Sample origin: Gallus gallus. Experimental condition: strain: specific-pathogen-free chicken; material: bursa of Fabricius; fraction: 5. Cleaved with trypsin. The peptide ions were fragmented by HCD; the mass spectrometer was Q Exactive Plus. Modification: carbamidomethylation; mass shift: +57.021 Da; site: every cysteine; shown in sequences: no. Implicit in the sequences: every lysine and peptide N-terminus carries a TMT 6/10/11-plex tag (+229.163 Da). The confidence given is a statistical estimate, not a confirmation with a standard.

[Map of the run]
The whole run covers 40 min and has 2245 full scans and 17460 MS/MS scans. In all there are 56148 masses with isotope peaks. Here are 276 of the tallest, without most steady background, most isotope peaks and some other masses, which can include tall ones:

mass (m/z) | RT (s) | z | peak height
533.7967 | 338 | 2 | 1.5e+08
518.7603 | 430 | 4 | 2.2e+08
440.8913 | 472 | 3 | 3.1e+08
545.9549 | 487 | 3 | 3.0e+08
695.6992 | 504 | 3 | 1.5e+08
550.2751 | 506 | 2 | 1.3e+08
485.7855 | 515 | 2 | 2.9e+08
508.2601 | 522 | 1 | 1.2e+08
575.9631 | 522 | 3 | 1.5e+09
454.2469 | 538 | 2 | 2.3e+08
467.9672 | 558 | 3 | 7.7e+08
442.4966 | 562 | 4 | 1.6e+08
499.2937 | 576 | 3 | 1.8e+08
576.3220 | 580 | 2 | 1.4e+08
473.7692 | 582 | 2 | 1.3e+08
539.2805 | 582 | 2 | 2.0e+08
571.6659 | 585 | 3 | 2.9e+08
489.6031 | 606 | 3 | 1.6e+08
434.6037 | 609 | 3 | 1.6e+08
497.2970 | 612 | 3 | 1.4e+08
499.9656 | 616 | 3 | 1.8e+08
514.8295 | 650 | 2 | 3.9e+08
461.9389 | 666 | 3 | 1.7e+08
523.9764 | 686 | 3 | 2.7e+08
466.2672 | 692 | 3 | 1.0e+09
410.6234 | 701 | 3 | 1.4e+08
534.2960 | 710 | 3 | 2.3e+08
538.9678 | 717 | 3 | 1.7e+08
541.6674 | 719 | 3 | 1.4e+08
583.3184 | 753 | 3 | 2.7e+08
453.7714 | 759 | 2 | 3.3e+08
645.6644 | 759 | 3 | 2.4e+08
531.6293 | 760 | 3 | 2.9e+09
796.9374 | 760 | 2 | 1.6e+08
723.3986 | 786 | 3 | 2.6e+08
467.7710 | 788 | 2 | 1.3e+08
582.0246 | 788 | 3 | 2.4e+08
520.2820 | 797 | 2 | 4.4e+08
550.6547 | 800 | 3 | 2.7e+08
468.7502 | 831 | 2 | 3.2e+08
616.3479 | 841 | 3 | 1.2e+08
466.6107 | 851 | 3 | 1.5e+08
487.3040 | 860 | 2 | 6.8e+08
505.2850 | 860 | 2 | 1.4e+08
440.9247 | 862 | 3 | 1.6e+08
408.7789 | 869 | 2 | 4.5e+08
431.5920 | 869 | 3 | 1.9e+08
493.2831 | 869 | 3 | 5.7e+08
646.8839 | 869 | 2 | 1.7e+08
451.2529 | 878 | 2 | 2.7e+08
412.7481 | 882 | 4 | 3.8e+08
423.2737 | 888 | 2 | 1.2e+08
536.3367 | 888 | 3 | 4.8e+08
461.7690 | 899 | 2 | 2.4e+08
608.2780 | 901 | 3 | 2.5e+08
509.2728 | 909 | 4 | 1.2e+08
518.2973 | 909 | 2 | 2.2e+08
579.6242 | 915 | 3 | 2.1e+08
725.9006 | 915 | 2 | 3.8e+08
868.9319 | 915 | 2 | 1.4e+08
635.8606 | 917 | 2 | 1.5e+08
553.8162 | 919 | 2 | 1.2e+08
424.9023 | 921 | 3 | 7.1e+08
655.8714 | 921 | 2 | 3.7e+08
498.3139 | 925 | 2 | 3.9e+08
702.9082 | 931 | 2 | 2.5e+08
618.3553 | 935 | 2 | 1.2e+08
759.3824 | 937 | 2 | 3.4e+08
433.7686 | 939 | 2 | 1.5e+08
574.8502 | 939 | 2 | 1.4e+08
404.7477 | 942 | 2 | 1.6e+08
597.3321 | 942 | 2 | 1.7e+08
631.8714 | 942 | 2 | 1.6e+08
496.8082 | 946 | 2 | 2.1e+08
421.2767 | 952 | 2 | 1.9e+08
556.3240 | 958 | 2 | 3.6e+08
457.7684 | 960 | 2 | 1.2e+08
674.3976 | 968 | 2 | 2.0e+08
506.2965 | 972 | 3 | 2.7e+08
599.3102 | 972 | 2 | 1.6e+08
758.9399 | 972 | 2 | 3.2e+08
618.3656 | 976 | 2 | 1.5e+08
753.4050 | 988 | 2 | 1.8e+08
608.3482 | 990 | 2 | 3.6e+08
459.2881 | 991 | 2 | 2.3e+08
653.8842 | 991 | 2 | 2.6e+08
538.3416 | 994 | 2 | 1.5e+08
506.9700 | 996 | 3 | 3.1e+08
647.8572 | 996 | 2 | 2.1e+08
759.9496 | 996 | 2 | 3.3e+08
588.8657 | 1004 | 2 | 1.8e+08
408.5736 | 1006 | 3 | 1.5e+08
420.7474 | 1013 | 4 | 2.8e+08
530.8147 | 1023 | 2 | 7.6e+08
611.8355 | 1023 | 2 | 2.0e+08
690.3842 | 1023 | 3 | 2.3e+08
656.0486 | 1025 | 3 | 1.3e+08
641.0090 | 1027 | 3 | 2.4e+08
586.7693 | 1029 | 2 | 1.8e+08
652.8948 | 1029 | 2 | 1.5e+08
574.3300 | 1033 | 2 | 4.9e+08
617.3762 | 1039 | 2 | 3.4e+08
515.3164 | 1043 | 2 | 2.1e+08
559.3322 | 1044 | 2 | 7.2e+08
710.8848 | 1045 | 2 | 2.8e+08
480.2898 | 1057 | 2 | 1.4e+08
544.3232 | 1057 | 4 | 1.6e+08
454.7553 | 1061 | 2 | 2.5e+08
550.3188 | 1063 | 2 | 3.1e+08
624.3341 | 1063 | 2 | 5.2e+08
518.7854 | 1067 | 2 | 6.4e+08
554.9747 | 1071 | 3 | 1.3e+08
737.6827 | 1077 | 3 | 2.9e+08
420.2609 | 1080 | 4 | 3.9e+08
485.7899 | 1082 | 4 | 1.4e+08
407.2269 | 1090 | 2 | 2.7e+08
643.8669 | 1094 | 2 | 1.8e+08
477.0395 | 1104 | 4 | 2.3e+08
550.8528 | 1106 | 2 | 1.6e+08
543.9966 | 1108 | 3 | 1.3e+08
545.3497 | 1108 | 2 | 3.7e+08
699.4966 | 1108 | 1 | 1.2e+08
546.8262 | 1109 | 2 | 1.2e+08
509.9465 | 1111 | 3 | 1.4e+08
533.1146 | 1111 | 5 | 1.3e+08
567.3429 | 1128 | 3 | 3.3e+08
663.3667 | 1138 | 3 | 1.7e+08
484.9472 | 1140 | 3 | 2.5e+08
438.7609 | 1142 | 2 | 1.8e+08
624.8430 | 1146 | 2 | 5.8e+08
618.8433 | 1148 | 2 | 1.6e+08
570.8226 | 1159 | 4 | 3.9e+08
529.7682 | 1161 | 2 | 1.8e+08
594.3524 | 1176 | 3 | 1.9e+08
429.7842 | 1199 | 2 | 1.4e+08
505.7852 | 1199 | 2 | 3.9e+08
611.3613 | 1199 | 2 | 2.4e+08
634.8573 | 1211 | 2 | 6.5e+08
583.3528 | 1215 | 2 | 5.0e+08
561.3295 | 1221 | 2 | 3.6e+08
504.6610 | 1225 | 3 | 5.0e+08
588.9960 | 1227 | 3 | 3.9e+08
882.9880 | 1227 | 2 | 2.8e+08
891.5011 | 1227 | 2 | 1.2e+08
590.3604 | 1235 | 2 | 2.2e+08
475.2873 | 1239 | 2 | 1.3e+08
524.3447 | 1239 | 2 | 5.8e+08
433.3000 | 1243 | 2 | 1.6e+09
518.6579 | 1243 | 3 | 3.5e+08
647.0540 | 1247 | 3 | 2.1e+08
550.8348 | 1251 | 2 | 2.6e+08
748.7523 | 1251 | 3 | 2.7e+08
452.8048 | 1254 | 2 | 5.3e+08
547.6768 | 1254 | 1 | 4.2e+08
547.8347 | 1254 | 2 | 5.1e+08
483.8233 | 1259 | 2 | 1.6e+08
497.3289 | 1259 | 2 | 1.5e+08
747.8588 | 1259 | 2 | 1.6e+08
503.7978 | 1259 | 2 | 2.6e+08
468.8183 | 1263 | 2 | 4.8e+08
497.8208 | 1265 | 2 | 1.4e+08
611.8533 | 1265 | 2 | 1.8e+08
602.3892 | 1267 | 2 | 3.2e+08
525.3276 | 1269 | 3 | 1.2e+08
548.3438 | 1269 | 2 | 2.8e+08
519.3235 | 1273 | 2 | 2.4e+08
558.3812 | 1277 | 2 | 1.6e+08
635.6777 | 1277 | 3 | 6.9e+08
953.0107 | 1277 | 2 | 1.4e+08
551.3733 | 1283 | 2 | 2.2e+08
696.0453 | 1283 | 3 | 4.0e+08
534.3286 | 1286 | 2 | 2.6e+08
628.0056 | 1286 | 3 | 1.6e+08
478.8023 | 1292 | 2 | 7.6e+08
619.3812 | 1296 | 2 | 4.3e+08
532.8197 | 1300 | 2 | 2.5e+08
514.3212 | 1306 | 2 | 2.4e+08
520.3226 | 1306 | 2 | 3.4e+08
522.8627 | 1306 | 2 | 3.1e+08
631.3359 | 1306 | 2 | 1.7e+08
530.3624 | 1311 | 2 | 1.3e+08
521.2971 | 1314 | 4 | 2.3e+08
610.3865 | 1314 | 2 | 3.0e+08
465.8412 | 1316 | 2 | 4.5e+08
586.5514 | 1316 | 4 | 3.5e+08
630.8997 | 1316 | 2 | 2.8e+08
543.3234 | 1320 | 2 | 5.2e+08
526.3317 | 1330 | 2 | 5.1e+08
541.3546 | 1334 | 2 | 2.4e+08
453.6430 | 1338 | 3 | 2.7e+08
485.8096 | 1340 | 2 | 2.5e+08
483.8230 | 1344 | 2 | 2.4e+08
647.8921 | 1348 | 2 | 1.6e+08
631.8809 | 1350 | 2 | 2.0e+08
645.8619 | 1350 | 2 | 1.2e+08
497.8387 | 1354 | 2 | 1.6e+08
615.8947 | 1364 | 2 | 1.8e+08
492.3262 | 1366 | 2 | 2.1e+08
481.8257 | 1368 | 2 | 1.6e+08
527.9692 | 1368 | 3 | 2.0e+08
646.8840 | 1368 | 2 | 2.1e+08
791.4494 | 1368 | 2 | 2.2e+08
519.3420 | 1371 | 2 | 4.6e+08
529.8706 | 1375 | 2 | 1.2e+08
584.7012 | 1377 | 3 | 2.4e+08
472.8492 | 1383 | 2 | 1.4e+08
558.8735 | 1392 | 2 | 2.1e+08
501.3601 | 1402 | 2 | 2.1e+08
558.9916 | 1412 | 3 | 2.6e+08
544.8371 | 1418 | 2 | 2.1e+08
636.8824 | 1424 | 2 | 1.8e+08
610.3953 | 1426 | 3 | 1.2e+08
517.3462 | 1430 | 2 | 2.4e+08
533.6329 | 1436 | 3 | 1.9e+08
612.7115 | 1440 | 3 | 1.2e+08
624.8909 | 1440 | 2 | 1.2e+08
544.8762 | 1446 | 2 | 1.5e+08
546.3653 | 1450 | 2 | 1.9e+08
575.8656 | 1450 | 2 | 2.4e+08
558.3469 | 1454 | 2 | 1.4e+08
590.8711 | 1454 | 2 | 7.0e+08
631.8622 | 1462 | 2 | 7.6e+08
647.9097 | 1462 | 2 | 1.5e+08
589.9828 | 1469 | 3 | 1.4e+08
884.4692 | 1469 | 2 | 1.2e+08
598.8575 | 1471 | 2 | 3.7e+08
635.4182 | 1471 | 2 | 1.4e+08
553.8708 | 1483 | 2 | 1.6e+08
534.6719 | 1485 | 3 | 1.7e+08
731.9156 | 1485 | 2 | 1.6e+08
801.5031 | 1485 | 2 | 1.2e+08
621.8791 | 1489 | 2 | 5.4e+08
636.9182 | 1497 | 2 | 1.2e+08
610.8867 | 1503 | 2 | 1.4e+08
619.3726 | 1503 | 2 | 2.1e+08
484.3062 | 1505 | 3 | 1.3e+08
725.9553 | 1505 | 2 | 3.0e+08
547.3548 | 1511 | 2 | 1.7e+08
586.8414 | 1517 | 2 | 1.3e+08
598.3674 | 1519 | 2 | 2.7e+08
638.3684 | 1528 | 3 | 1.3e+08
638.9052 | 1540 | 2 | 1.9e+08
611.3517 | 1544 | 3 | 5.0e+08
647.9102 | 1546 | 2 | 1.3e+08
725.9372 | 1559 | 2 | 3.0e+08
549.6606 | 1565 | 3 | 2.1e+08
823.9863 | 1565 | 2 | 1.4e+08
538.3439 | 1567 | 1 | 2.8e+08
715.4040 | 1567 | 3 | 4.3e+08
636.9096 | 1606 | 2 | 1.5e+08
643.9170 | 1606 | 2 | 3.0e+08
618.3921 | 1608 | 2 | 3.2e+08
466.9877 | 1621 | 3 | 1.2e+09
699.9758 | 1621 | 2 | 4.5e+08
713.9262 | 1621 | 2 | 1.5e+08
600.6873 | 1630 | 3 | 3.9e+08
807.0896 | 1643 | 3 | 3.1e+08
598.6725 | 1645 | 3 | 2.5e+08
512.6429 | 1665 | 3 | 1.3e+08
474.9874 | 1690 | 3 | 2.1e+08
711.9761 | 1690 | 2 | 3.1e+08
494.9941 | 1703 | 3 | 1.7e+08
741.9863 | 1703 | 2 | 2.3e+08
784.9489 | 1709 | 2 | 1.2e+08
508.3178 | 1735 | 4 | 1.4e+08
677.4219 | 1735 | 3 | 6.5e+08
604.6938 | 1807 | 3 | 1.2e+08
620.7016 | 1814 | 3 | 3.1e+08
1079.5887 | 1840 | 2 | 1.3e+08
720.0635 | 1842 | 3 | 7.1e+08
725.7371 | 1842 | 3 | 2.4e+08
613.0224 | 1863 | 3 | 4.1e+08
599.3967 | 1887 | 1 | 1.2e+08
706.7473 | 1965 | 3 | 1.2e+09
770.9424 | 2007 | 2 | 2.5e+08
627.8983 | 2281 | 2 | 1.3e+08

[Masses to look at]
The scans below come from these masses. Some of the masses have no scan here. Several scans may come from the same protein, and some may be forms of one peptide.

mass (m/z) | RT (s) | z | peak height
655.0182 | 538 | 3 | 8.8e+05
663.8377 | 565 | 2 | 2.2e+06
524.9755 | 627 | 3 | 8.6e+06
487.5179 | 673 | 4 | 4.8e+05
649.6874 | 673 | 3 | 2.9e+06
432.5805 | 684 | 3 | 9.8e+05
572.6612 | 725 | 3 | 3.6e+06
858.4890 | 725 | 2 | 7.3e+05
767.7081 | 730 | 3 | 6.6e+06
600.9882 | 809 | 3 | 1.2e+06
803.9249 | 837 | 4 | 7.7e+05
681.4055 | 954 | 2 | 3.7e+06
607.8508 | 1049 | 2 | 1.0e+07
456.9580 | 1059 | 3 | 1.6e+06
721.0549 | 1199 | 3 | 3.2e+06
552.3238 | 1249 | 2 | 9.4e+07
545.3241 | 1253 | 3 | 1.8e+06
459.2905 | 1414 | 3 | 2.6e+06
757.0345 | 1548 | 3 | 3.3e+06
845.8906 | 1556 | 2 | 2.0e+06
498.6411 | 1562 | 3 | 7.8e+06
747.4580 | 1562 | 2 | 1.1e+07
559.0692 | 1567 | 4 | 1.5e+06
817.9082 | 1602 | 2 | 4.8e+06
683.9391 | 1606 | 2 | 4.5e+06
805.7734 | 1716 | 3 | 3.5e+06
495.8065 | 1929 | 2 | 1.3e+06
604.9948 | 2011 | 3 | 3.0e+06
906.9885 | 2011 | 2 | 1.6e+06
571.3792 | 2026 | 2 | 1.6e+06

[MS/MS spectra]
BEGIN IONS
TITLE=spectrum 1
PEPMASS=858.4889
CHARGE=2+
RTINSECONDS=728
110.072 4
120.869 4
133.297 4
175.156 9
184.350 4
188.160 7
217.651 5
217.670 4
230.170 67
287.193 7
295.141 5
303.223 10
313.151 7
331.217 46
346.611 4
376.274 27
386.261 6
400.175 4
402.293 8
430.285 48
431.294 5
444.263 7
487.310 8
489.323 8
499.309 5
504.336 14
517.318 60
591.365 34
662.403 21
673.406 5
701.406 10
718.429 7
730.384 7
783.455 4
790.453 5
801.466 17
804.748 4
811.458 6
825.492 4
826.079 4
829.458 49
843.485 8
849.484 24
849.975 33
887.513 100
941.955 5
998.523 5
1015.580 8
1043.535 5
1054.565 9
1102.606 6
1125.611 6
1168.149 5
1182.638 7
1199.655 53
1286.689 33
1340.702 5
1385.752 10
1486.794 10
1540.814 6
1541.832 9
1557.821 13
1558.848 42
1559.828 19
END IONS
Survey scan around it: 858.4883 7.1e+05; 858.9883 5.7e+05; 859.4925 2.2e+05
Top hit: TVSPSQPQASQK 99%
Protein: RNA-binding protein 33 (RBM33, A0A8V1A2D8)
Explained peaks: intact tag = 230.170 | internal-PSQ-H2O = 295.141 | a1 = 303.223 | internal-PSQ = 313.151 | b1 = 331.217 | y1 = 376.274 | a2 = 402.293 | b2 = 430.285 | y6^2 = 444.263 | y2-NH3 = 487.310 | a3 = 489.323 | b3-H2O = 499.309 | y2 = 504.336 | b3 = 517.318 | y3 = 591.365 | y4 = 662.403 | a5 = 673.406 | b5 = 701.406 | y5 = 790.453 | a6 = 801.466 | b6-H2O = 811.458 | b6 = 829.458 | parent-H2O^2 = 849.484 | parent-NH3^2 = 849.975 | y6 = 887.513 | y7 = 1015.580 | b8 = 1054.565 | y8 = 1102.606 | b9 = 1125.611 | y9-NH3 = 1182.638 | y9 = 1199.655 | y10 = 1286.689 | b11 = 1340.702 | y11 = 1385.752

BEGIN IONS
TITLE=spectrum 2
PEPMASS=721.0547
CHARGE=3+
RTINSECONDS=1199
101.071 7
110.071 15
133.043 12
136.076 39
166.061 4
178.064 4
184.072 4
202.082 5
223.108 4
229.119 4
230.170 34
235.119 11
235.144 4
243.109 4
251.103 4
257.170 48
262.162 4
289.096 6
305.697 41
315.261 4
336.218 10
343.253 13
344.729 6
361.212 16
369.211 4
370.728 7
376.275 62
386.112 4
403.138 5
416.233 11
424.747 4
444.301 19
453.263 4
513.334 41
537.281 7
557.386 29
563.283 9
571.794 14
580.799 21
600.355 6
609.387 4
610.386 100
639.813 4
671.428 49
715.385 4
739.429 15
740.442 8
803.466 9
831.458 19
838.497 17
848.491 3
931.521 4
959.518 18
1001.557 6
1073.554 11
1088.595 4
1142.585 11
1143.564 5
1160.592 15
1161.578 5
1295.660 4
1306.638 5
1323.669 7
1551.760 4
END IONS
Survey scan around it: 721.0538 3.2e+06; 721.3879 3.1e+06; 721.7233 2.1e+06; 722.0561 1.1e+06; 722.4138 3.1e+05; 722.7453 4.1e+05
Top hit: LTLNCQNSYVEPHK 99%
Protein: Maspardin (SPG21, A0A8V0ZGJ1)
Explained peaks: Imm-Q = 101.071 | Imm-H = 110.071 | Imm-C(cam) = 133.043 | Imm-Y = 136.076 | internal-NS-H2O = 184.072 | internal-NS = 202.082 | internal-SY-CO = 223.108 | internal-VE = 229.119 | intact tag = 230.170 | internal-PH = 235.119 | internal-QN = 243.109 | internal-SY = 251.103 | y2^2 = 257.170 | internal-CQ = 289.096 | y3^2 = 305.697 | a1 = 315.261 | b1 = 343.253 | y4-H2O^2 = 361.212 | y1 = 376.275 | internal-NCQ = 403.138 | b2 = 444.301 | y2 = 513.334 | b3 = 557.386 | y3 = 610.386 | b4 = 671.428 | y4 = 739.429 | a5 = 803.466 | b5 = 831.458 | y5 = 838.497 | a6 = 931.521 | b6 = 959.518 | y6 = 1001.557 | b7 = 1073.554 | y7 = 1088.595 | b8-H2O = 1142.585 | b8-NH3 = 1143.564 | b8 = 1160.592 | b9-NH3 = 1306.638 | b11 = 1551.760

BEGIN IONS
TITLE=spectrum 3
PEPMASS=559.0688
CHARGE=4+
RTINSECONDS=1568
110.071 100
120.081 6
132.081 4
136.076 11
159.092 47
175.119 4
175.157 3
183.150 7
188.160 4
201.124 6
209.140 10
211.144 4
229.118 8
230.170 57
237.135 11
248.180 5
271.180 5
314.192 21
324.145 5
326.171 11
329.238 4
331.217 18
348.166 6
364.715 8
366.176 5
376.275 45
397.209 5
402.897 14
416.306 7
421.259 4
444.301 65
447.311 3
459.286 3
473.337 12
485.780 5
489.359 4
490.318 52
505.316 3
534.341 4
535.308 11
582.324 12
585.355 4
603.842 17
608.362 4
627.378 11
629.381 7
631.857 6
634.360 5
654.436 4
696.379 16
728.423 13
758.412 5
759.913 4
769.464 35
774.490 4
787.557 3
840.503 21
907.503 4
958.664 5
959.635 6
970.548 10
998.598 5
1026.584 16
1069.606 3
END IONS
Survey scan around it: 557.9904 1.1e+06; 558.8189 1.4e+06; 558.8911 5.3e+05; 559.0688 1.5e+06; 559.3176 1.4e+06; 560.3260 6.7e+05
Top hit: TIPLDAWHVEITHNK selected as M+1 99%
Protein: 5'-3' exoribonuclease 1 (XRN1, A0A8V0YLM3)
Explained peaks: Imm-H = 110.071 | Imm-W = 159.092 | internal-IP-CO = 183.150 | internal-LD-CO = 201.124 | internal-HV-CO = 209.140 | internal-IP = 211.144 | internal-LD = 229.118 | intact tag = 230.170 | internal-HV = 237.135 | y3^2 = 314.192 | internal-WH = 324.145 | internal-PLD = 326.171 | b1 = 331.217 | internal-HVE-H2O = 348.166 | y4^2 = 364.715 | internal-HVE = 366.176 | y1 = 376.275 | internal-PLDA = 397.209 | y8^3 = 402.897 | a2 = 416.306 | y5^2 = 421.259 | b2 = 444.301 | y6^2 = 485.780 | y2 = 490.318 | y7^2 = 535.308 | b8^2 = 582.324 | y8^2 = 603.842 | y3 = 627.378 | b9^2 = 631.857 | b4 = 654.436 | b10^2 = 696.379 | y4 = 728.423 | b5 = 769.464 | b6 = 840.503 | y6 = 970.548 | b7 = 1026.584

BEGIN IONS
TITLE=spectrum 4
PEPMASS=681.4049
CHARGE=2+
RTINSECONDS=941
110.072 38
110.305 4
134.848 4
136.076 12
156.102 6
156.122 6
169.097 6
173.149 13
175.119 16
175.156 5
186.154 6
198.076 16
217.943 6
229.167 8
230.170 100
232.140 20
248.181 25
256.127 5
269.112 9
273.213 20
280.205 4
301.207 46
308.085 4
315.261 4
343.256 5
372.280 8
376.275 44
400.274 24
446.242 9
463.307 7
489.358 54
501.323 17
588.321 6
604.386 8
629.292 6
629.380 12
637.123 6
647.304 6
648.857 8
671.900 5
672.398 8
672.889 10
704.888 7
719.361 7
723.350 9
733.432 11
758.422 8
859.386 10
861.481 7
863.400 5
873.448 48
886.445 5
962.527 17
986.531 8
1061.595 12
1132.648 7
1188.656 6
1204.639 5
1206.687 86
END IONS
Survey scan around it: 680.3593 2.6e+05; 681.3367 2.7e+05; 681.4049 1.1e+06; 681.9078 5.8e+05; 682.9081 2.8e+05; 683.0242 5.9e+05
Top hit: AVTQEDIK 99%
Protein: Xin actin-binding repeat-containing protein 1 (Xirp1, Q91957)
Explained peaks: intact tag = 230.170 | a1 = 273.213 | b1 = 301.207 | a2 = 372.280 | y1 = 376.275 | b2 = 400.274 | y2 = 489.358 | b3 = 501.323 | y3 = 604.386 | b4 = 629.380 | parent-H2O^2 = 672.398 | parent-NH3^2 = 672.889 | y4 = 733.432 | b5 = 758.422 | y5 = 861.481 | b6 = 873.448 | y6 = 962.527 | b7 = 986.531 | y7 = 1061.595

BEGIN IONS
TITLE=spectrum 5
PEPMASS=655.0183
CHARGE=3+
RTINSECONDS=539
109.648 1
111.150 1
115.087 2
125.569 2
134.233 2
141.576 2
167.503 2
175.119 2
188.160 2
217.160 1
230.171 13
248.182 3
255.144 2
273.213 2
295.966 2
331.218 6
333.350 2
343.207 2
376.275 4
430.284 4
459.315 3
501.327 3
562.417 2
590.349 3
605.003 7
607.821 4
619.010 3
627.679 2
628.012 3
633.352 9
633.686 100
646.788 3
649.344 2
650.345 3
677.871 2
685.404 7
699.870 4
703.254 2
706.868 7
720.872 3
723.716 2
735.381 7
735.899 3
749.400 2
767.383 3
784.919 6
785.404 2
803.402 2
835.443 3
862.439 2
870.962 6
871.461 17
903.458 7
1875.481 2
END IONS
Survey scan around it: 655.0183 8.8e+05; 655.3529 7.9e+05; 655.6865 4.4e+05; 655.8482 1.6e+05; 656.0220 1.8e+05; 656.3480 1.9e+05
Top hit: TVAGGGNSQGRPEM(+15.99)K 90%
Protein: RNA-binding protein 33 (RBM33, A0A8V1A2D8)
Explained peaks: intact tag = 230.171 | b1 = 331.218 | y1 = 376.275 | b2 = 430.284 | y2-CH4SO = 459.315 | b3 = 501.327 | b11^2 = 607.821 | parent-CH4SO^3 = 633.686 | parent-NH3^3 = 649.344 | y4-CH4SO = 685.404 | b13^2 = 720.872 | y13-CH4SO^2 = 735.381 | y4 = 749.400 | y13^2 = 767.383

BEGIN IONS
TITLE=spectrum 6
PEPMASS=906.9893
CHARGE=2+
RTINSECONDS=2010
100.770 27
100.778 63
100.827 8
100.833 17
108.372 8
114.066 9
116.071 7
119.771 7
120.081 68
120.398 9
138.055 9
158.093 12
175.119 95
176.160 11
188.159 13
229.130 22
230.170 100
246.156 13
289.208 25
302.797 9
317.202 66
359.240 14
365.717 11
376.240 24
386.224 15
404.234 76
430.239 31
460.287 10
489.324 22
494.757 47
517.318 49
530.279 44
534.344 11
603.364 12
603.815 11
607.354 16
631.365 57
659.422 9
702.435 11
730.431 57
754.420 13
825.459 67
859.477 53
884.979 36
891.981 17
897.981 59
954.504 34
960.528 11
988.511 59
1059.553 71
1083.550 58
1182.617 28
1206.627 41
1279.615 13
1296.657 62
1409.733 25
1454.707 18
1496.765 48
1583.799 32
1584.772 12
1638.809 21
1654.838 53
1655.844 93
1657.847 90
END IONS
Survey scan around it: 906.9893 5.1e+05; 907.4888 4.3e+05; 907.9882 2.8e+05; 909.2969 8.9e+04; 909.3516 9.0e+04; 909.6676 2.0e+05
Top hit: SSINVEEAFFTLAR 99%
Protein: small monomeric GTPase (RAB8B, A0A8V0ZXW3)
Explained peaks: Imm-F = 120.081 | y1-NH3 = 158.093 | y1 = 175.119 | y2-NH3 = 229.130 | intact tag = 230.170 | y2 = 246.156 | a1 = 289.208 | b1 = 317.202 | y3 = 359.240 | a2 = 376.240 | b2-H2O = 386.224 | b2 = 404.234 | y4 = 460.287 | a3 = 489.324 | b3 = 517.318 | a4 = 603.364 | y5 = 607.354 | b4 = 631.365 | a5 = 702.435 | b5 = 730.431 | y6 = 754.420 | y7 = 825.459 | b6 = 859.477 | parent-H2O^2 = 897.981 | y8 = 954.504 | b7 = 988.511 | b8 = 1059.553 | y9 = 1083.550 | y10 = 1182.617 | b9 = 1206.627 | y11-NH3 = 1279.615 | y11 = 1296.657 | y12 = 1409.733 | y13 = 1496.765

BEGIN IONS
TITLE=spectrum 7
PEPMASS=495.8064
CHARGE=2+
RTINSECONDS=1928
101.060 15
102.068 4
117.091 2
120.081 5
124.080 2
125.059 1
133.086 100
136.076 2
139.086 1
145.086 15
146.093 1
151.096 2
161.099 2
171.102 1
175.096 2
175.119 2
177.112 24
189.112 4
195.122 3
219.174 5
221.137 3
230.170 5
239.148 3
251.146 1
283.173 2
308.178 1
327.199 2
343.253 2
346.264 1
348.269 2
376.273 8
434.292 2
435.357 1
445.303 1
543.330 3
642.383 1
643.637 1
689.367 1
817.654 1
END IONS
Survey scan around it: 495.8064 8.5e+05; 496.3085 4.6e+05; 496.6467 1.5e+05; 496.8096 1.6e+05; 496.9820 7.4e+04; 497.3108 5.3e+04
Top hit: unidentified

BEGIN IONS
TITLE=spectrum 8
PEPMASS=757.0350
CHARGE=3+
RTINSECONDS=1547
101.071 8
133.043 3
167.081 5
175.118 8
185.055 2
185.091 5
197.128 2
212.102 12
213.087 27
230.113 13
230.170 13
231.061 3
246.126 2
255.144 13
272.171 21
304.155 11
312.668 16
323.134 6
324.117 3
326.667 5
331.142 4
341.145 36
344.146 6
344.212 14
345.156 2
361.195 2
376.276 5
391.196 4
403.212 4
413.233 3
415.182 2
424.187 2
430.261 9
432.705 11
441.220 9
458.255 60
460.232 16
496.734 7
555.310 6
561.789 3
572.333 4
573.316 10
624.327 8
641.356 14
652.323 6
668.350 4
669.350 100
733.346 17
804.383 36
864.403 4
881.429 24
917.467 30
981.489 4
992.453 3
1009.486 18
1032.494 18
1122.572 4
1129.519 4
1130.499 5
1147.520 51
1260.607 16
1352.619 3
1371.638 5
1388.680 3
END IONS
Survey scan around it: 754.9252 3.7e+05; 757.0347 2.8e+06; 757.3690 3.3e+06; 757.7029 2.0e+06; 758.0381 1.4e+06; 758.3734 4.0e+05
Top hit: NNPNPDQLN(+0.98)DIACLGMPR 99%
Protein: Collagen alpha-1(VI) chain (COL6A1, P20785)
Explained peaks: Imm-Q = 101.071 | Imm-C(cam) = 133.043 | y1 = 175.118 | internal-PD-CO = 185.091 | internal-NP = 212.102 | internal-PD = 213.087 | intact tag = 230.170 | internal-N(+0.98)D = 231.061 | y2-NH3 = 255.144 | y2 = 272.171 | internal-CLG = 331.142 | internal-PDQ = 341.145 | internal-LN(+0.98)D = 344.146 | b1 = 344.212 | internal-IAC = 345.156 | y3 = 403.212 | internal-N(+0.98)DIA = 415.182 | a2 = 430.261 | b2 = 458.255 | y4 = 460.232 | b3 = 555.310 | y5 = 573.316 | a4 = 641.356 | b4-NH3 = 652.323 | b4 = 669.350 | y6 = 733.346 | y7 = 804.383 | b6-NH3 = 864.403 | b6 = 881.429 | y8 = 917.467 | a7 = 981.489 | b7-NH3 = 992.453 | b7 = 1009.486 | y9 = 1032.494 | b8 = 1122.572 | y10-H2O = 1129.519 | y10-NH3 = 1130.499 | y10 = 1147.520 | y11 = 1260.607 | b10 = 1352.619 | y12-NH3 = 1371.638

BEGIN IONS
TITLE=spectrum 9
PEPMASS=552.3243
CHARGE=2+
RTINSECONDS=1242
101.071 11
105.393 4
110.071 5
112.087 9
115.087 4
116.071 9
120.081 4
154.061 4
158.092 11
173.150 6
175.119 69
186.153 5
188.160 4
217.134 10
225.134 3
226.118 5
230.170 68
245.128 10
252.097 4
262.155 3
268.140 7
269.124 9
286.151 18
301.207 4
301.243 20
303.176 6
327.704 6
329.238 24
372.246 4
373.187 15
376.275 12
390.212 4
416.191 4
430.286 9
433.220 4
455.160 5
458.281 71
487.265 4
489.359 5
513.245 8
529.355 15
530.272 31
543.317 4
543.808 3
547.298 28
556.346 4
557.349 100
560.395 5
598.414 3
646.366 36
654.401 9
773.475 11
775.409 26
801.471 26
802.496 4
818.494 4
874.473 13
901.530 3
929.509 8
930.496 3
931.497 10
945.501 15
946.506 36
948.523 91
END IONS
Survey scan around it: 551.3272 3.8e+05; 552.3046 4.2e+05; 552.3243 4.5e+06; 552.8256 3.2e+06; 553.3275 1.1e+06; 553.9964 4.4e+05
Top hit: VEVPFQR 99%
Protein: Collagen alpha-1(VI) chain (COL6A1, P20785)
Explained peaks: Imm-Q = 101.071 | Imm-R-NH3 = 112.087 | Imm-F = 120.081 | y1-NH3 = 158.092 | y1 = 175.119 | internal-PF-CO = 217.134 | intact tag = 230.170 | internal-PF = 245.128 | y2-NH3 = 286.151 | a1 = 301.243 | y2 = 303.176 | b1 = 329.238 | internal-PFQ = 373.187 | a2 = 430.286 | y3-NH3 = 433.220 | b2 = 458.281 | a3 = 529.355 | y4-NH3 = 530.272 | parent-H2O^2 = 543.317 | parent-NH3^2 = 543.808 | y4 = 547.298 | b3 = 557.349 | y5 = 646.366 | b4 = 654.401 | a5 = 773.475 | y6 = 775.409 | b5 = 801.471

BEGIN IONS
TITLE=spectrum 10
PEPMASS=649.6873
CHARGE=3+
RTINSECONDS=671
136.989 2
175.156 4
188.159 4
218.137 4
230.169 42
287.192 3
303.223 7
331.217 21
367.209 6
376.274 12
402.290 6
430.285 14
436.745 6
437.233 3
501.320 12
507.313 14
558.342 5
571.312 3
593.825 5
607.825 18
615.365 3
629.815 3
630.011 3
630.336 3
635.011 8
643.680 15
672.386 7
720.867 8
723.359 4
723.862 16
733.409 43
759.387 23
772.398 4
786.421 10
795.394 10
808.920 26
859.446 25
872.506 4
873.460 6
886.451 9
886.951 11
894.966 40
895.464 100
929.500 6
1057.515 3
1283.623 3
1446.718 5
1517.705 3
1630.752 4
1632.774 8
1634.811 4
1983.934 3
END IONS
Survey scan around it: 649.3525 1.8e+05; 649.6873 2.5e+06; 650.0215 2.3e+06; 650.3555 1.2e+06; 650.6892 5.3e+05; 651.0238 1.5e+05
Against scan 5, the neutral mass is about 15.99 Da lighter. Shared peaks include scan 5's b1, b2, b3, b11^2, b13^2 and y1. Moved by the same mass, divided by the ion's charge: scan 5's y4 to 733.409, y13^2 to 759.387.
Top hit: TVAGGGNSQGRPEMK 99%
Protein: RNA-binding protein 33 (RBM33, A0A8V1A2D8)
Explained peaks: intact tag = 230.169 | a1 = 303.223 | b1 = 331.217 | y4^2 = 367.209 | y1 = 376.274 | a2 = 402.290 | b2 = 430.285 | y5-NH3^2 = 436.745 | b3 = 501.320 | y2 = 507.313 | b4 = 558.342 | b11^2 = 607.825 | b5 = 615.365 | y9-NH3^2 = 629.815 | parent-H2O^3 = 643.680 | b6 = 672.386 | b13^2 = 720.867 | y12^2 = 723.862 | y4 = 733.409 | y13^2 = 759.387 | b7 = 786.421 | y14^2 = 808.920 | b8 = 873.460 | y6-NH3 = 929.500 | y12 = 1446.718

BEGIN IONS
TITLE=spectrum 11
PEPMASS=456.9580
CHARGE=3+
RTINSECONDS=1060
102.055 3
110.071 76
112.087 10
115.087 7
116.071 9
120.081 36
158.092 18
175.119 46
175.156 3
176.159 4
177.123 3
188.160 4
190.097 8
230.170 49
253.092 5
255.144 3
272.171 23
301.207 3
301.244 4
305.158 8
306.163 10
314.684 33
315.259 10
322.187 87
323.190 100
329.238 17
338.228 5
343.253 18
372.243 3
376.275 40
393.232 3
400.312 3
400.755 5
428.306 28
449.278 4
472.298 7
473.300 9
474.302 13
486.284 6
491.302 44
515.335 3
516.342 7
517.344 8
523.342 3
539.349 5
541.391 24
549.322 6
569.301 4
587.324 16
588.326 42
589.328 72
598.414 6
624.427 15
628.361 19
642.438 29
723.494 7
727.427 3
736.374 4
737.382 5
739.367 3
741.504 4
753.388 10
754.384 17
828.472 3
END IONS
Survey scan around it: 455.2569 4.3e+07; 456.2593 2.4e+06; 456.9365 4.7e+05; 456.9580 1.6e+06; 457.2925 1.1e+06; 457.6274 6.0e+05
Top hit: VVITVHDK 99%
Protein: Platelet-derived growth factor receptor alpha (PDGFRA, Q9PUF6)
Explained peaks: Imm-H = 110.071 | intact tag = 230.170 | a1 = 301.244 | y3^2 = 314.684 | b1 = 329.238 | y1 = 376.275 | a2 = 400.312 | b2 = 428.306 | y2 = 491.302 | b3 = 541.391 | b4-H2O = 624.427 | y3 = 628.361 | b4 = 642.438 | b5-H2O = 723.494 | y4 = 727.427 | b5 = 741.504 | y5 = 828.472

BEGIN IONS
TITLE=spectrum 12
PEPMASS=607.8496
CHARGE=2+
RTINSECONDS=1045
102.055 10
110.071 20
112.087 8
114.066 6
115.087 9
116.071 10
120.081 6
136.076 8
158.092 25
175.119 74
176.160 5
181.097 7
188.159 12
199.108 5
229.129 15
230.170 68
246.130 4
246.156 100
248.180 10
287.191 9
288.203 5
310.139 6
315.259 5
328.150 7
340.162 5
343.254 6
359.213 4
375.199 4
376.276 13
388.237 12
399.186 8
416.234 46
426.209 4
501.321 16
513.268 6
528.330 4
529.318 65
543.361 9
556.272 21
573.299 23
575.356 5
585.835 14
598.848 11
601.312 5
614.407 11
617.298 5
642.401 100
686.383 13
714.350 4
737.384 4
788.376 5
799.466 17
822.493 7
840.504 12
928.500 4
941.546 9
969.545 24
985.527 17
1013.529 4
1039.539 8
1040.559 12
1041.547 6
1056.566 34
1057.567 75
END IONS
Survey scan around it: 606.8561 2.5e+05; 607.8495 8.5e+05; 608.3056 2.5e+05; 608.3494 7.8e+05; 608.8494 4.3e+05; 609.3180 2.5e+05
Top hit: GEILPTEAR 99%
Protein: 5'-3' exoribonuclease 1 (XRN1, A0A8V0YLM3)
Explained peaks: Imm-E = 102.055 | Imm-R-NH3 = 112.087 | y1-NH3 = 158.092 | y1 = 175.119 | internal-PT-H2O = 181.097 | internal-PT = 199.108 | y2-NH3 = 229.129 | intact tag = 230.170 | y2 = 246.156 | b1 = 287.191 | internal-PTE-H2O = 310.139 | internal-PTE = 328.150 | y3 = 375.199 | a2 = 388.237 | internal-PTEA = 399.186 | b2 = 416.234 | a3 = 501.321 | b3 = 529.318 | y5-NH3 = 556.272 | y5 = 573.299 | parent-H2O^2 = 598.848 | a4 = 614.407 | b4 = 642.401 | y6 = 686.383 | y7 = 799.466 | b6-H2O = 822.493 | b6 = 840.504 | y8 = 928.500 | a7 = 941.546 | b7 = 969.545

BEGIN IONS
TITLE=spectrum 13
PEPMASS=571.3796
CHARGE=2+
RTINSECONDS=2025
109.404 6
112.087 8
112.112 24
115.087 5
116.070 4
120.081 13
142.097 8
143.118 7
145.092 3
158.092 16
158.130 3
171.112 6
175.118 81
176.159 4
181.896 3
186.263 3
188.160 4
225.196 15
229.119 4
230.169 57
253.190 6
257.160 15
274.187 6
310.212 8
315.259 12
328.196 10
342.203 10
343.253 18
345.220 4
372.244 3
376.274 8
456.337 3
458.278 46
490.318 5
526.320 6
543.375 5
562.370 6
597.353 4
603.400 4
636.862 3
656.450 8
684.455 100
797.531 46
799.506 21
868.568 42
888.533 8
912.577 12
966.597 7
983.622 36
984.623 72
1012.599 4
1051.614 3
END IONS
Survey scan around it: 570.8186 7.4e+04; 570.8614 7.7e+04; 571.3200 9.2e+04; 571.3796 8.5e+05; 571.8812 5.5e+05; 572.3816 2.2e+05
Top hit: LDLLLAVR 90%
Protein: FH2 domain-containing protein (LOC419333, A0A8V0YTC8)
Explained peaks: Imm-R-NH3 = 112.087 | internal-AV-CO = 143.118 | y1-NH3 = 158.092 | internal-AV = 171.112 | y1 = 175.118 | internal-DL = 229.119 | intact tag = 230.169 | y2-NH3 = 257.160 | y2 = 274.187 | a1 = 315.259 | y3-NH3 = 328.196 | internal-DLL = 342.203 | b1 = 343.253 | y3 = 345.220 | b2 = 458.278 | a3 = 543.375 | parent-H2O^2 = 562.370 | b5 = 797.531 | y7 = 799.506 | b6 = 868.568

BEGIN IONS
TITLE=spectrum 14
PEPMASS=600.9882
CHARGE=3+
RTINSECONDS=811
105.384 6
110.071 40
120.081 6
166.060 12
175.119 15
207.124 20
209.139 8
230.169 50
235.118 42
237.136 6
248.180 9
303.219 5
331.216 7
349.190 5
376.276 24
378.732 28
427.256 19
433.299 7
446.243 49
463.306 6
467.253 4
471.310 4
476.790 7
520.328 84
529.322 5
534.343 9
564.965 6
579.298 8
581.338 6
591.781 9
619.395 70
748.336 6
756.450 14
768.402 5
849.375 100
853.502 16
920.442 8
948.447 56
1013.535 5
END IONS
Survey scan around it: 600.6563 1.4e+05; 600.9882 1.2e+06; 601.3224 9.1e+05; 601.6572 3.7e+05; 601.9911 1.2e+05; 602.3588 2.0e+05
Top hit: TN(+0.98)SGSGDVPHVGSK 98%
Protein: RNA-binding protein 33 (RBM33, A0A8V1A2D8)
Explained peaks: Imm-H = 110.071 | internal-PH-CO = 207.124 | internal-HV-CO = 209.139 | intact tag = 230.169 | internal-PH = 235.118 | internal-HV = 237.136 | a1 = 303.219 | b1 = 331.216 | y1 = 376.276 | y5^2 = 378.732 | y6^2 = 427.256 | b2 = 446.243 | y2 = 463.306 | y7^2 = 476.790 | y3 = 520.328 | b10^2 = 591.781 | y4 = 619.395 | y5 = 756.450 | b7 = 849.375 | y6 = 853.502 | a8 = 920.442 | b8 = 948.447

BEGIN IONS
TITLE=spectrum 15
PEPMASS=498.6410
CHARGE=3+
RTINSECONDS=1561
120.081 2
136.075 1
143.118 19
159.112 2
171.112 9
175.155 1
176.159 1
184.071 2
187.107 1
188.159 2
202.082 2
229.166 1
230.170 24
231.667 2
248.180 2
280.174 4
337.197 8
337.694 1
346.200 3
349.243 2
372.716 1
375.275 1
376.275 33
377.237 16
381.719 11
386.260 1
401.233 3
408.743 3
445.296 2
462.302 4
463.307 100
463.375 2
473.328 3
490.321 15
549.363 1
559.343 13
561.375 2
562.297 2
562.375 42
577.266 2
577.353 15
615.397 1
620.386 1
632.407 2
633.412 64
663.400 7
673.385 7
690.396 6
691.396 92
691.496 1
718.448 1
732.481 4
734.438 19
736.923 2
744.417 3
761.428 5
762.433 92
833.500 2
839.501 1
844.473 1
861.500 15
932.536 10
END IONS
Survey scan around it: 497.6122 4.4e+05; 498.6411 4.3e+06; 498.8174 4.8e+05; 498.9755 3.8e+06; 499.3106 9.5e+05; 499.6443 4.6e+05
Top hit: FLSNAVAVSK 99%
Protein: Multifunctional protein CAD (CAD, A0A8V0Y227)
Explained peaks: Imm-F = 120.081 | internal-AV-CO = 143.118 | internal-VS-CO = 159.112 | internal-AV = 171.112 | internal-SN-H2O = 184.071 | internal-VS = 187.107 | internal-SN = 202.082 | intact tag = 230.170 | a1 = 349.243 | y1 = 376.275 | b1 = 377.237 | y2-H2O = 445.296 | y2 = 463.307 | b2 = 490.321 | a3 = 549.363 | y9^2 = 559.343 | y3 = 562.375 | b3 = 577.353 | y4-H2O = 615.397 | y4 = 633.412 | a4 = 663.400 | b4-H2O = 673.385 | b4 = 691.396 | y5 = 732.481 | a5 = 734.438 | b5-H2O = 744.417 | b5 = 762.433 | b6-NH3 = 844.473 | b6 = 861.500 | b7 = 932.536

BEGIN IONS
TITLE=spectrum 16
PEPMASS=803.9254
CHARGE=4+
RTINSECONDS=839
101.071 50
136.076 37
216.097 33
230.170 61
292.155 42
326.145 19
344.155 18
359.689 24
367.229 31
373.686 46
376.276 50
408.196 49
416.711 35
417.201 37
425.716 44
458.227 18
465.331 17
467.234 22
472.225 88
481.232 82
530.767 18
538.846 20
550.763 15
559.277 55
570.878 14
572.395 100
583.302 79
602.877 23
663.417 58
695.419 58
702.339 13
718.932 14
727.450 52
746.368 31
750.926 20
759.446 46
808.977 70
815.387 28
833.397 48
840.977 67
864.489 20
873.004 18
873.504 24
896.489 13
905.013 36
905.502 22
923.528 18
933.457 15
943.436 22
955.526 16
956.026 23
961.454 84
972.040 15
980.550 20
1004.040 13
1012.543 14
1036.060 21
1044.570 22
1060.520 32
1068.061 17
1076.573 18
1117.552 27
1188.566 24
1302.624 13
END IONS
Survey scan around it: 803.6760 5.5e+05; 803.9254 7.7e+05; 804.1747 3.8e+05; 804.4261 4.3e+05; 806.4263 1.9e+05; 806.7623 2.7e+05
Top hit: HTDYSQVGANTQYQGQQM(+15.99)KPVK selected as M+1 99%
Protein: RNA-binding protein 33 (RBM33, A0A8V1A2D8)
Explained peaks: Imm-Q = 101.071 | Imm-Y = 136.076 | internal-SQ = 216.097 | intact tag = 230.170 | b3^2 = 292.155 | internal-NTQ-H2O = 326.145 | internal-NTQ = 344.155 | b1 = 367.229 | b4^2 = 373.686 | y1 = 376.276 | b5-H2O^2 = 408.196 | b5^2 = 417.201 | y4^2 = 465.331 | b6-H2O^2 = 472.225 | b6^2 = 481.232 | b7^2 = 530.767 | y5^2 = 538.846 | b8-NH3^2 = 550.763 | b8^2 = 559.277 | y6-CH4SO^2 = 570.878 | y3 = 572.395 | b3 = 583.302 | y6^2 = 602.877 | y8-CH4SO^2 = 663.417 | y8^2 = 695.419 | b11^2 = 702.339 | y9-CH4SO^2 = 727.450 | b4 = 746.368 | y9-NH3^2 = 750.926 | y9^2 = 759.446 | y10-CH4SO^2 = 808.977 | b5-H2O = 815.387 | b5 = 833.397 | y10^2 = 840.977 | y11-CH4SO^2 = 873.004 | y11-CH4SO^2 M+1 = 873.504 | y11-NH3^2 = 896.489 | y11^2 = 905.013 | y12-CH4SO^2 = 923.528 | a6 = 933.457 | b6-H2O = 943.436 | y12^2 = 955.526 | y12^2 M+1 = 956.026 | b6 = 961.454 | y13-CH4SO^2 = 980.550 | y13-NH3^2 = 1004.040 | y13^2 = 1012.543 | b7 = 1060.520 | y15-NH3^2 = 1068.061 | y15^2 = 1076.573 | b8 = 1117.552 | b9 = 1188.566 | b10 = 1302.624

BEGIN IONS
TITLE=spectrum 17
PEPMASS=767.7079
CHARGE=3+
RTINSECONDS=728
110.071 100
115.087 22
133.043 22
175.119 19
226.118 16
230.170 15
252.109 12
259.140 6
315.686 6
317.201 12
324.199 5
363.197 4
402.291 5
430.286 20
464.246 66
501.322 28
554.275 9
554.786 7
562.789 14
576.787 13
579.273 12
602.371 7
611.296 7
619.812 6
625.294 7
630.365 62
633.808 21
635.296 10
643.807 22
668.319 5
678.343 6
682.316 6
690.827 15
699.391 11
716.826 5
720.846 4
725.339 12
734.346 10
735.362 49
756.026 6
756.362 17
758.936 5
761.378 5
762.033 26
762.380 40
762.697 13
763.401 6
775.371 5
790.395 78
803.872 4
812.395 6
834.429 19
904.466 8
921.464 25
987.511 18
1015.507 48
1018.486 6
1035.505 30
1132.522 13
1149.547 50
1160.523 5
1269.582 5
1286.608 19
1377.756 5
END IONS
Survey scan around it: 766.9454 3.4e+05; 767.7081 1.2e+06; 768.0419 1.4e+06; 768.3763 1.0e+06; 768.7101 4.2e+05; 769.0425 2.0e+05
Top hit: SIAECPQHNNSVGVDTSTR 99%
Protein: DLG associated protein 4 (DLGAP4, A0A8V1A2K4)
Explained peaks: Imm-H = 110.071 | Imm-C(cam) = 133.043 | y1 = 175.119 | internal-PQ = 226.118 | intact tag = 230.170 | internal-HN = 252.109 | y2-NH3 = 259.140 | b1 = 317.201 | y3 = 363.197 | a2 = 402.291 | b2 = 430.286 | y4 = 464.246 | b3 = 501.322 | b8^2 = 576.787 | y5 = 579.273 | a4 = 602.371 | b9-NH3^2 = 625.294 | b4 = 630.365 | b9^2 = 633.808 | y12-NH3^2 = 635.296 | y12^2 = 643.807 | y6 = 678.343 | b10-NH3^2 = 682.316 | b10^2 = 690.827 | b11-H2O^2 = 725.339 | b11^2 = 734.346 | y7 = 735.362 | y14^2 = 756.362 | parent-NH3^3 = 762.033 | b12-NH3^2 = 775.371 | b5 = 790.395 | b13-NH3^2 = 803.872 | b13^2 = 812.395 | y8 = 834.429 | y9 = 921.464 | a7 = 987.511 | b7 = 1015.507 | y10-NH3 = 1018.486 | y10 = 1035.505 | y11-NH3 = 1132.522 | y11 = 1149.547 | y12-NH3 = 1269.582 | y12 = 1286.608

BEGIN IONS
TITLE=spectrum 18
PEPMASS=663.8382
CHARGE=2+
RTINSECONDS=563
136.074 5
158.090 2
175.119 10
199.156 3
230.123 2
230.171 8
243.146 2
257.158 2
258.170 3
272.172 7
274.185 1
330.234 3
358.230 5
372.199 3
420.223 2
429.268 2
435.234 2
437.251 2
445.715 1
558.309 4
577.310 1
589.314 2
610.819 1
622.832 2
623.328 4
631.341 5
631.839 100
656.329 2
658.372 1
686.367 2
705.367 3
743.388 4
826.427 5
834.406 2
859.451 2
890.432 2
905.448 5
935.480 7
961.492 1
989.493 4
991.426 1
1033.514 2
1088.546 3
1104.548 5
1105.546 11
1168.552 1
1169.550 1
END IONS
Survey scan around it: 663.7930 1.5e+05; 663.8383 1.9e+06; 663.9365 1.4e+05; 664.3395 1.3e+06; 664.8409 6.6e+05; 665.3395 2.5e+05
Top hit: QAEQGM(+15.99)YVR 99%
Protein: Multifunctional protein CAD (CAD, A0A8V0Y227)
Explained peaks: Imm-Y = 136.074 | y1-NH3 = 158.090 | y1 = 175.119 | intact tag = 230.171 | y2-NH3 = 257.158 | y2 = 274.185 | a1 = 330.234 | b1 = 358.230 | y3-NH3 = 420.223 | b2 = 429.268 | y3 = 437.251 | b3 = 558.309 | y5-CH4SO = 577.310 | parent-CH4SO^2 = 631.839 | a4 = 658.372 | b4 = 686.367 | y6-CH4SO = 705.367 | b5 = 743.388 | b6-CH4SO = 826.427 | y7-CH4SO = 834.406 | b6 = 890.432 | y8-CH4SO = 905.448 | b7-CH4SO = 989.493

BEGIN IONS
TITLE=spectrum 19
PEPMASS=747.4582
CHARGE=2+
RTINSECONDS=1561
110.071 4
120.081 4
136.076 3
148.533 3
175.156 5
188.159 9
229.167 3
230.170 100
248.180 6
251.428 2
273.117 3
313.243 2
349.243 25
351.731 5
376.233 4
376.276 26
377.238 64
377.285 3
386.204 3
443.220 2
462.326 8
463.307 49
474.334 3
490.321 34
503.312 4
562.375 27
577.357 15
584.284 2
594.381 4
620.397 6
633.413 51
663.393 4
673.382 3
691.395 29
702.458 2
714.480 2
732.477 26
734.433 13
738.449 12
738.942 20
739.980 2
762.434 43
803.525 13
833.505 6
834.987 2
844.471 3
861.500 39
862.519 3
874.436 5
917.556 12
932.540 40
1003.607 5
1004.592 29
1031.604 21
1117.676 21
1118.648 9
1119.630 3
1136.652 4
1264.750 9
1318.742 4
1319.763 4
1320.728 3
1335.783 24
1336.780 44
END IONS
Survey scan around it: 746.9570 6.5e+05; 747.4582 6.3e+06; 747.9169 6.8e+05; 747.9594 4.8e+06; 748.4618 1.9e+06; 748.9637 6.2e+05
The same neutral mass as scan 15, at another charge and at about the same time. The peaks in common include scan 15's b5, b6, b7, y1, y2, y3, y4 and y5.
Top hit: FLSNAVAVSK 99%
Protein: Multifunctional protein CAD (CAD, A0A8V0Y227)
Explained peaks: Imm-F = 120.081 | intact tag = 230.170 | internal-SNA = 273.117 | a1 = 349.243 | y1 = 376.276 | b1 = 377.238 | internal-LSNA = 386.204 | a2 = 462.326 | y2 = 463.307 | b2 = 490.321 | y3 = 562.375 | b3 = 577.357 | y4 = 633.413 | b4-H2O = 673.382 | b4 = 691.395 | y5 = 732.477 | parent-H2O^2 = 738.449 | parent-NH3^2 = 738.942 | b5 = 762.434 | y6 = 803.525 | a6 = 833.505 | b6-NH3 = 844.471 | b6 = 861.500 | y7 = 917.556 | b7 = 932.540 | a8 = 1003.607 | y8 = 1004.592 | b8 = 1031.604 | y9 = 1117.676 | b9 = 1118.648

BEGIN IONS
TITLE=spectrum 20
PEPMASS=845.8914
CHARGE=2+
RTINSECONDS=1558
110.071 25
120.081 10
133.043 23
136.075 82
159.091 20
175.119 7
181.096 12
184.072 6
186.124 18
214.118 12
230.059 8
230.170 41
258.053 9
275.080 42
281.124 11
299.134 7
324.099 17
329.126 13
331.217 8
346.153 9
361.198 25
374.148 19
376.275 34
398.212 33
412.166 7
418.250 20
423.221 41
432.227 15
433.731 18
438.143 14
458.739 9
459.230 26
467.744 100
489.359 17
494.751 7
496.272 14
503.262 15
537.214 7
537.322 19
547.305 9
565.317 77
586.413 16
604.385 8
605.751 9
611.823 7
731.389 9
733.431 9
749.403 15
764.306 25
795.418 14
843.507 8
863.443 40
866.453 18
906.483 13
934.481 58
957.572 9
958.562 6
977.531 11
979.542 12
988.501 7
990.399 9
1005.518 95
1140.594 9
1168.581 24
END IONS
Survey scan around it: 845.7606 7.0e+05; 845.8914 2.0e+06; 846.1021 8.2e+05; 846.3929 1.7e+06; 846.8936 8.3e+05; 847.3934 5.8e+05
Top hit: TSFPSNAAYCNVM 99%
Protein: Ribonuclease homolog (P30374)
Explained peaks: Imm-F = 120.081 | Imm-C(cam) = 133.043 | Imm-Y = 136.075 | intact tag = 230.170 | internal-PSN-H2O = 281.124 | internal-PSN = 299.134 | b1 = 331.217 | internal-CNV = 374.148 | b2 = 418.250 | internal-YCN = 438.143 | internal-YCNV = 537.214 | a3 = 537.322 | b3-H2O = 547.305 | b3 = 565.317 | b5-H2O = 731.389 | b5 = 749.403 | b6 = 863.443 | a7 = 906.483 | b7 = 934.481 | b8 = 1005.518 | b9 = 1168.581

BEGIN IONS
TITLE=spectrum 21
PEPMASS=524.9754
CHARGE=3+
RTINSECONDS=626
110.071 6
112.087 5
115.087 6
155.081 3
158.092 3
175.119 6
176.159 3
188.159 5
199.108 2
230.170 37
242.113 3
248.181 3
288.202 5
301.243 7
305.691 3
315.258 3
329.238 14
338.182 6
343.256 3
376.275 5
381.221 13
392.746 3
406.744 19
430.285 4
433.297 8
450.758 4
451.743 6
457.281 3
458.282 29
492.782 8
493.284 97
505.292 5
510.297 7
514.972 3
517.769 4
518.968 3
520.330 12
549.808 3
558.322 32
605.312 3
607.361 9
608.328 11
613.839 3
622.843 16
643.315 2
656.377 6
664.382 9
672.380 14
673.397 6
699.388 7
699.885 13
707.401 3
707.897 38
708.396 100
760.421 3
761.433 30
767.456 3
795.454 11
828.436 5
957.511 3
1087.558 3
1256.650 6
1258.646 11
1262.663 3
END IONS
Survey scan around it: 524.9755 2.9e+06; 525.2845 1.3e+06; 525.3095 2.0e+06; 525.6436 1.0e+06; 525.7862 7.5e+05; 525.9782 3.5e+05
Top hit: VEPTRPGSSGK 99%
Protein: Histone deacetylase (HDAC7, A0A8V0ZSG8)
Explained peaks: Imm-R-NH3 = 112.087 | intact tag = 230.170 | internal-PGS = 242.113 | a1 = 301.243 | b1 = 329.238 | y1 = 376.275 | y6^2 = 381.221 | b5^2 = 406.744 | a2 = 430.285 | y2 = 433.297 | y7-NH3^2 = 450.758 | b2 = 458.282 | parent-H2O^3 = 518.968 | y3 = 520.330 | y9-NH3^2 = 549.808 | y9^2 = 558.322 | y4 = 607.361 | y10-H2O^2 = 613.839 | y10^2 = 622.843 | b4 = 656.377 | y5 = 664.382 | y6 = 761.433 | b5-NH3 = 795.454

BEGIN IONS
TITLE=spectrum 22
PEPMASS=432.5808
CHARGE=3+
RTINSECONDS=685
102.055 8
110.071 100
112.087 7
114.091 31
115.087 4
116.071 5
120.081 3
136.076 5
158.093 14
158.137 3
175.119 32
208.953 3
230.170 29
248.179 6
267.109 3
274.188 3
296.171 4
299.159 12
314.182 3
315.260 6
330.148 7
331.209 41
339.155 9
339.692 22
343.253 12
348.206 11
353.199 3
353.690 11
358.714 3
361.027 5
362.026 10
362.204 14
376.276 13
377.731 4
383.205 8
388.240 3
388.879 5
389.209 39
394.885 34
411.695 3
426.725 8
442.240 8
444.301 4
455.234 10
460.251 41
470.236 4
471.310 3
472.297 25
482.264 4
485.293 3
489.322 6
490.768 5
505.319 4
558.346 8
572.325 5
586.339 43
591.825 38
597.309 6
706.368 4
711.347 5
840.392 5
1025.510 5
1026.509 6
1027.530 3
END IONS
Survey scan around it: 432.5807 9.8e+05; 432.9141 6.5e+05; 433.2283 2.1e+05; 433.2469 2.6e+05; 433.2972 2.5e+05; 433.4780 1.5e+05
Top hit: ITEMSEK 90%
Explained peaks: Imm-E = 102.055 | intact tag = 230.170 | a1 = 315.260 | b1 = 343.253 | y4-H2O^2 = 353.199 | y4-NH3^2 = 353.690 | y4^2 = 362.204 | y1 = 376.276 | y5^2 = 426.725 | b2 = 444.301 | y2 = 505.319 | y4-NH3 = 706.368

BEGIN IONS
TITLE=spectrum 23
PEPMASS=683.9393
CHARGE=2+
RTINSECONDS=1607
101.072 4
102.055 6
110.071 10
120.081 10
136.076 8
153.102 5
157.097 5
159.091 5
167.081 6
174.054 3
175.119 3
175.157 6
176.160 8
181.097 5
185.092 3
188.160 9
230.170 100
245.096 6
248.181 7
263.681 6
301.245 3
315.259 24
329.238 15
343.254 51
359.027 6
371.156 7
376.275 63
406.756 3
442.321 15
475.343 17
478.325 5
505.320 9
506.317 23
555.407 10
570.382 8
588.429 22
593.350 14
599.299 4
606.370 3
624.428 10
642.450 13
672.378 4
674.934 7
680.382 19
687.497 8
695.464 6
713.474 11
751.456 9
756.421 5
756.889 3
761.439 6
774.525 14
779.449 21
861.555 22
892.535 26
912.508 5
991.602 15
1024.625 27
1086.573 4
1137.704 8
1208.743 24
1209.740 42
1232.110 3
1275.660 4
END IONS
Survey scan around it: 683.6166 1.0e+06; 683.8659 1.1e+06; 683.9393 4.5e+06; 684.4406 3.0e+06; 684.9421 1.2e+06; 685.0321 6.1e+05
Top hit: LYSSVLVK 99%
Protein: FH2 domain-containing protein (LOC419333, A0A8V0YTC8)
Explained peaks: Imm-Y = 136.076 | intact tag = 230.170 | a1 = 315.259 | b1 = 343.254 | y1 = 376.275 | y2 = 475.343 | a2 = 478.325 | b2 = 506.317 | y3 = 588.429 | b3 = 593.350 | parent-H2O^2 = 674.934 | b4 = 680.382 | y4 = 687.497 | a5 = 751.456 | b5-H2O = 761.439 | y5 = 774.525 | b5 = 779.449 | y6 = 861.555 | b6 = 892.535 | b7 = 991.602 | y7 = 1024.625

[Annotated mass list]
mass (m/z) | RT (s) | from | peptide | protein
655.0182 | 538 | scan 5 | TVAGGGNSQGRPEM(+15.99)K | RBM33
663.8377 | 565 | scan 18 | QAEQGM(+15.99)YVR | CAD
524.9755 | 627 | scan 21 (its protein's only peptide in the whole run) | VEPTRPGSSGK | HDAC7 (rests on one peptide)
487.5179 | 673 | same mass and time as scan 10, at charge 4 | TVAGGGNSQGRPEMK | RBM33
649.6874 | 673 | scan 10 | TVAGGGNSQGRPEMK | RBM33
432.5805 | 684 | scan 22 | ITEMSEK | -
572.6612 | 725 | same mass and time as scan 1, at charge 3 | TVSPSQPQASQK | RBM33
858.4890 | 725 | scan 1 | TVSPSQPQASQK | RBM33
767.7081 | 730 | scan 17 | SIAECPQHNNSVGVDTSTR | DLGAP4
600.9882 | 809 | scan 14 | TN(+0.98)SGSGDVPHVGSK | RBM33
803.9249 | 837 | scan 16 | HTDYSQVGANTQYQGQQM(+15.99)KPVK selected as M+1 | RBM33
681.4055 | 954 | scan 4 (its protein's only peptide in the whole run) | AVTQEDIK | Xirp1 (rests on one peptide)
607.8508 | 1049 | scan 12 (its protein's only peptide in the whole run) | GEILPTEAR | XRN1 (rests on one peptide)
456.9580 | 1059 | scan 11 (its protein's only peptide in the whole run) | VVITVHDK | PDGFRA (rests on one peptide)
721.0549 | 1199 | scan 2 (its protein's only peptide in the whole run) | LTLNCQNSYVEPHK | SPG21 (rests on one peptide)
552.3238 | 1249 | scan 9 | VEVPFQR | COL6A1
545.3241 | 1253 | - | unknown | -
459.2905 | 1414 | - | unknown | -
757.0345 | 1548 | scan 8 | NNPNPDQLN(+0.98)DIACLGMPR | COL6A1
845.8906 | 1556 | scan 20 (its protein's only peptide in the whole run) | TSFPSNAAYCNVM | Ribonuclease homolog (P30374) (rests on one peptide)
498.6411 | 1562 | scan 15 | FLSNAVAVSK | CAD
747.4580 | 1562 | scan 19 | FLSNAVAVSK | CAD
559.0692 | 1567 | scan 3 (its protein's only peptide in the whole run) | TIPLDAWHVEITHNK selected as M+1 | XRN1 (rests on one peptide)
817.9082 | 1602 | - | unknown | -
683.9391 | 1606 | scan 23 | LYSSVLVK | FH2 domain-containing protein (A0A8V0YTC8)
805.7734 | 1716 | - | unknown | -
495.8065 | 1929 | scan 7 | unknown | -
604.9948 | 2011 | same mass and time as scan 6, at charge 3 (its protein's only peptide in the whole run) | SSINVEEAFFTLAR | RAB8B (rests on one peptide)
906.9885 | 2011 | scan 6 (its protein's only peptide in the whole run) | SSINVEEAFFTLAR | RAB8B (rests on one peptide)
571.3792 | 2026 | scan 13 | LDLLLAVR | FH2 domain-containing protein (A0A8V0YTC8)

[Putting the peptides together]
- Scans 1, 5, 10, 14 and 16: 4 peptides of RNA-binding protein 33 (RBM33, A0A8V1A2D8). These scans cover residues 770-784, 916-937, 944-955 and 996-1009 of its 1195 residues.
- Scans 3 and 12: 2 peptides of 5'-3' exoribonuclease 1 (XRN1, A0A8V0YLM3). These scans cover residues 119-127 and 630-644 of its 1770 residues.
- Scans 8 and 9: 2 peptides of Collagen alpha-1(VI) chain (COL6A1, P20785). These scans cover residues 760-777 and 880-886 of its 1019 residues.
- Scans 13 and 23: 2 peptides of FH2 domain-containing protein (LOC419333, A0A8V0YTC8). These scans cover residues 559-566 and 740-747 of its 779 residues.
- Scans 15, 18 and 19: 2 peptides of Multifunctional protein CAD (CAD, A0A8V0Y227). These scans cover residues 1207-1216 and 2330-2338 of its 2349 residues.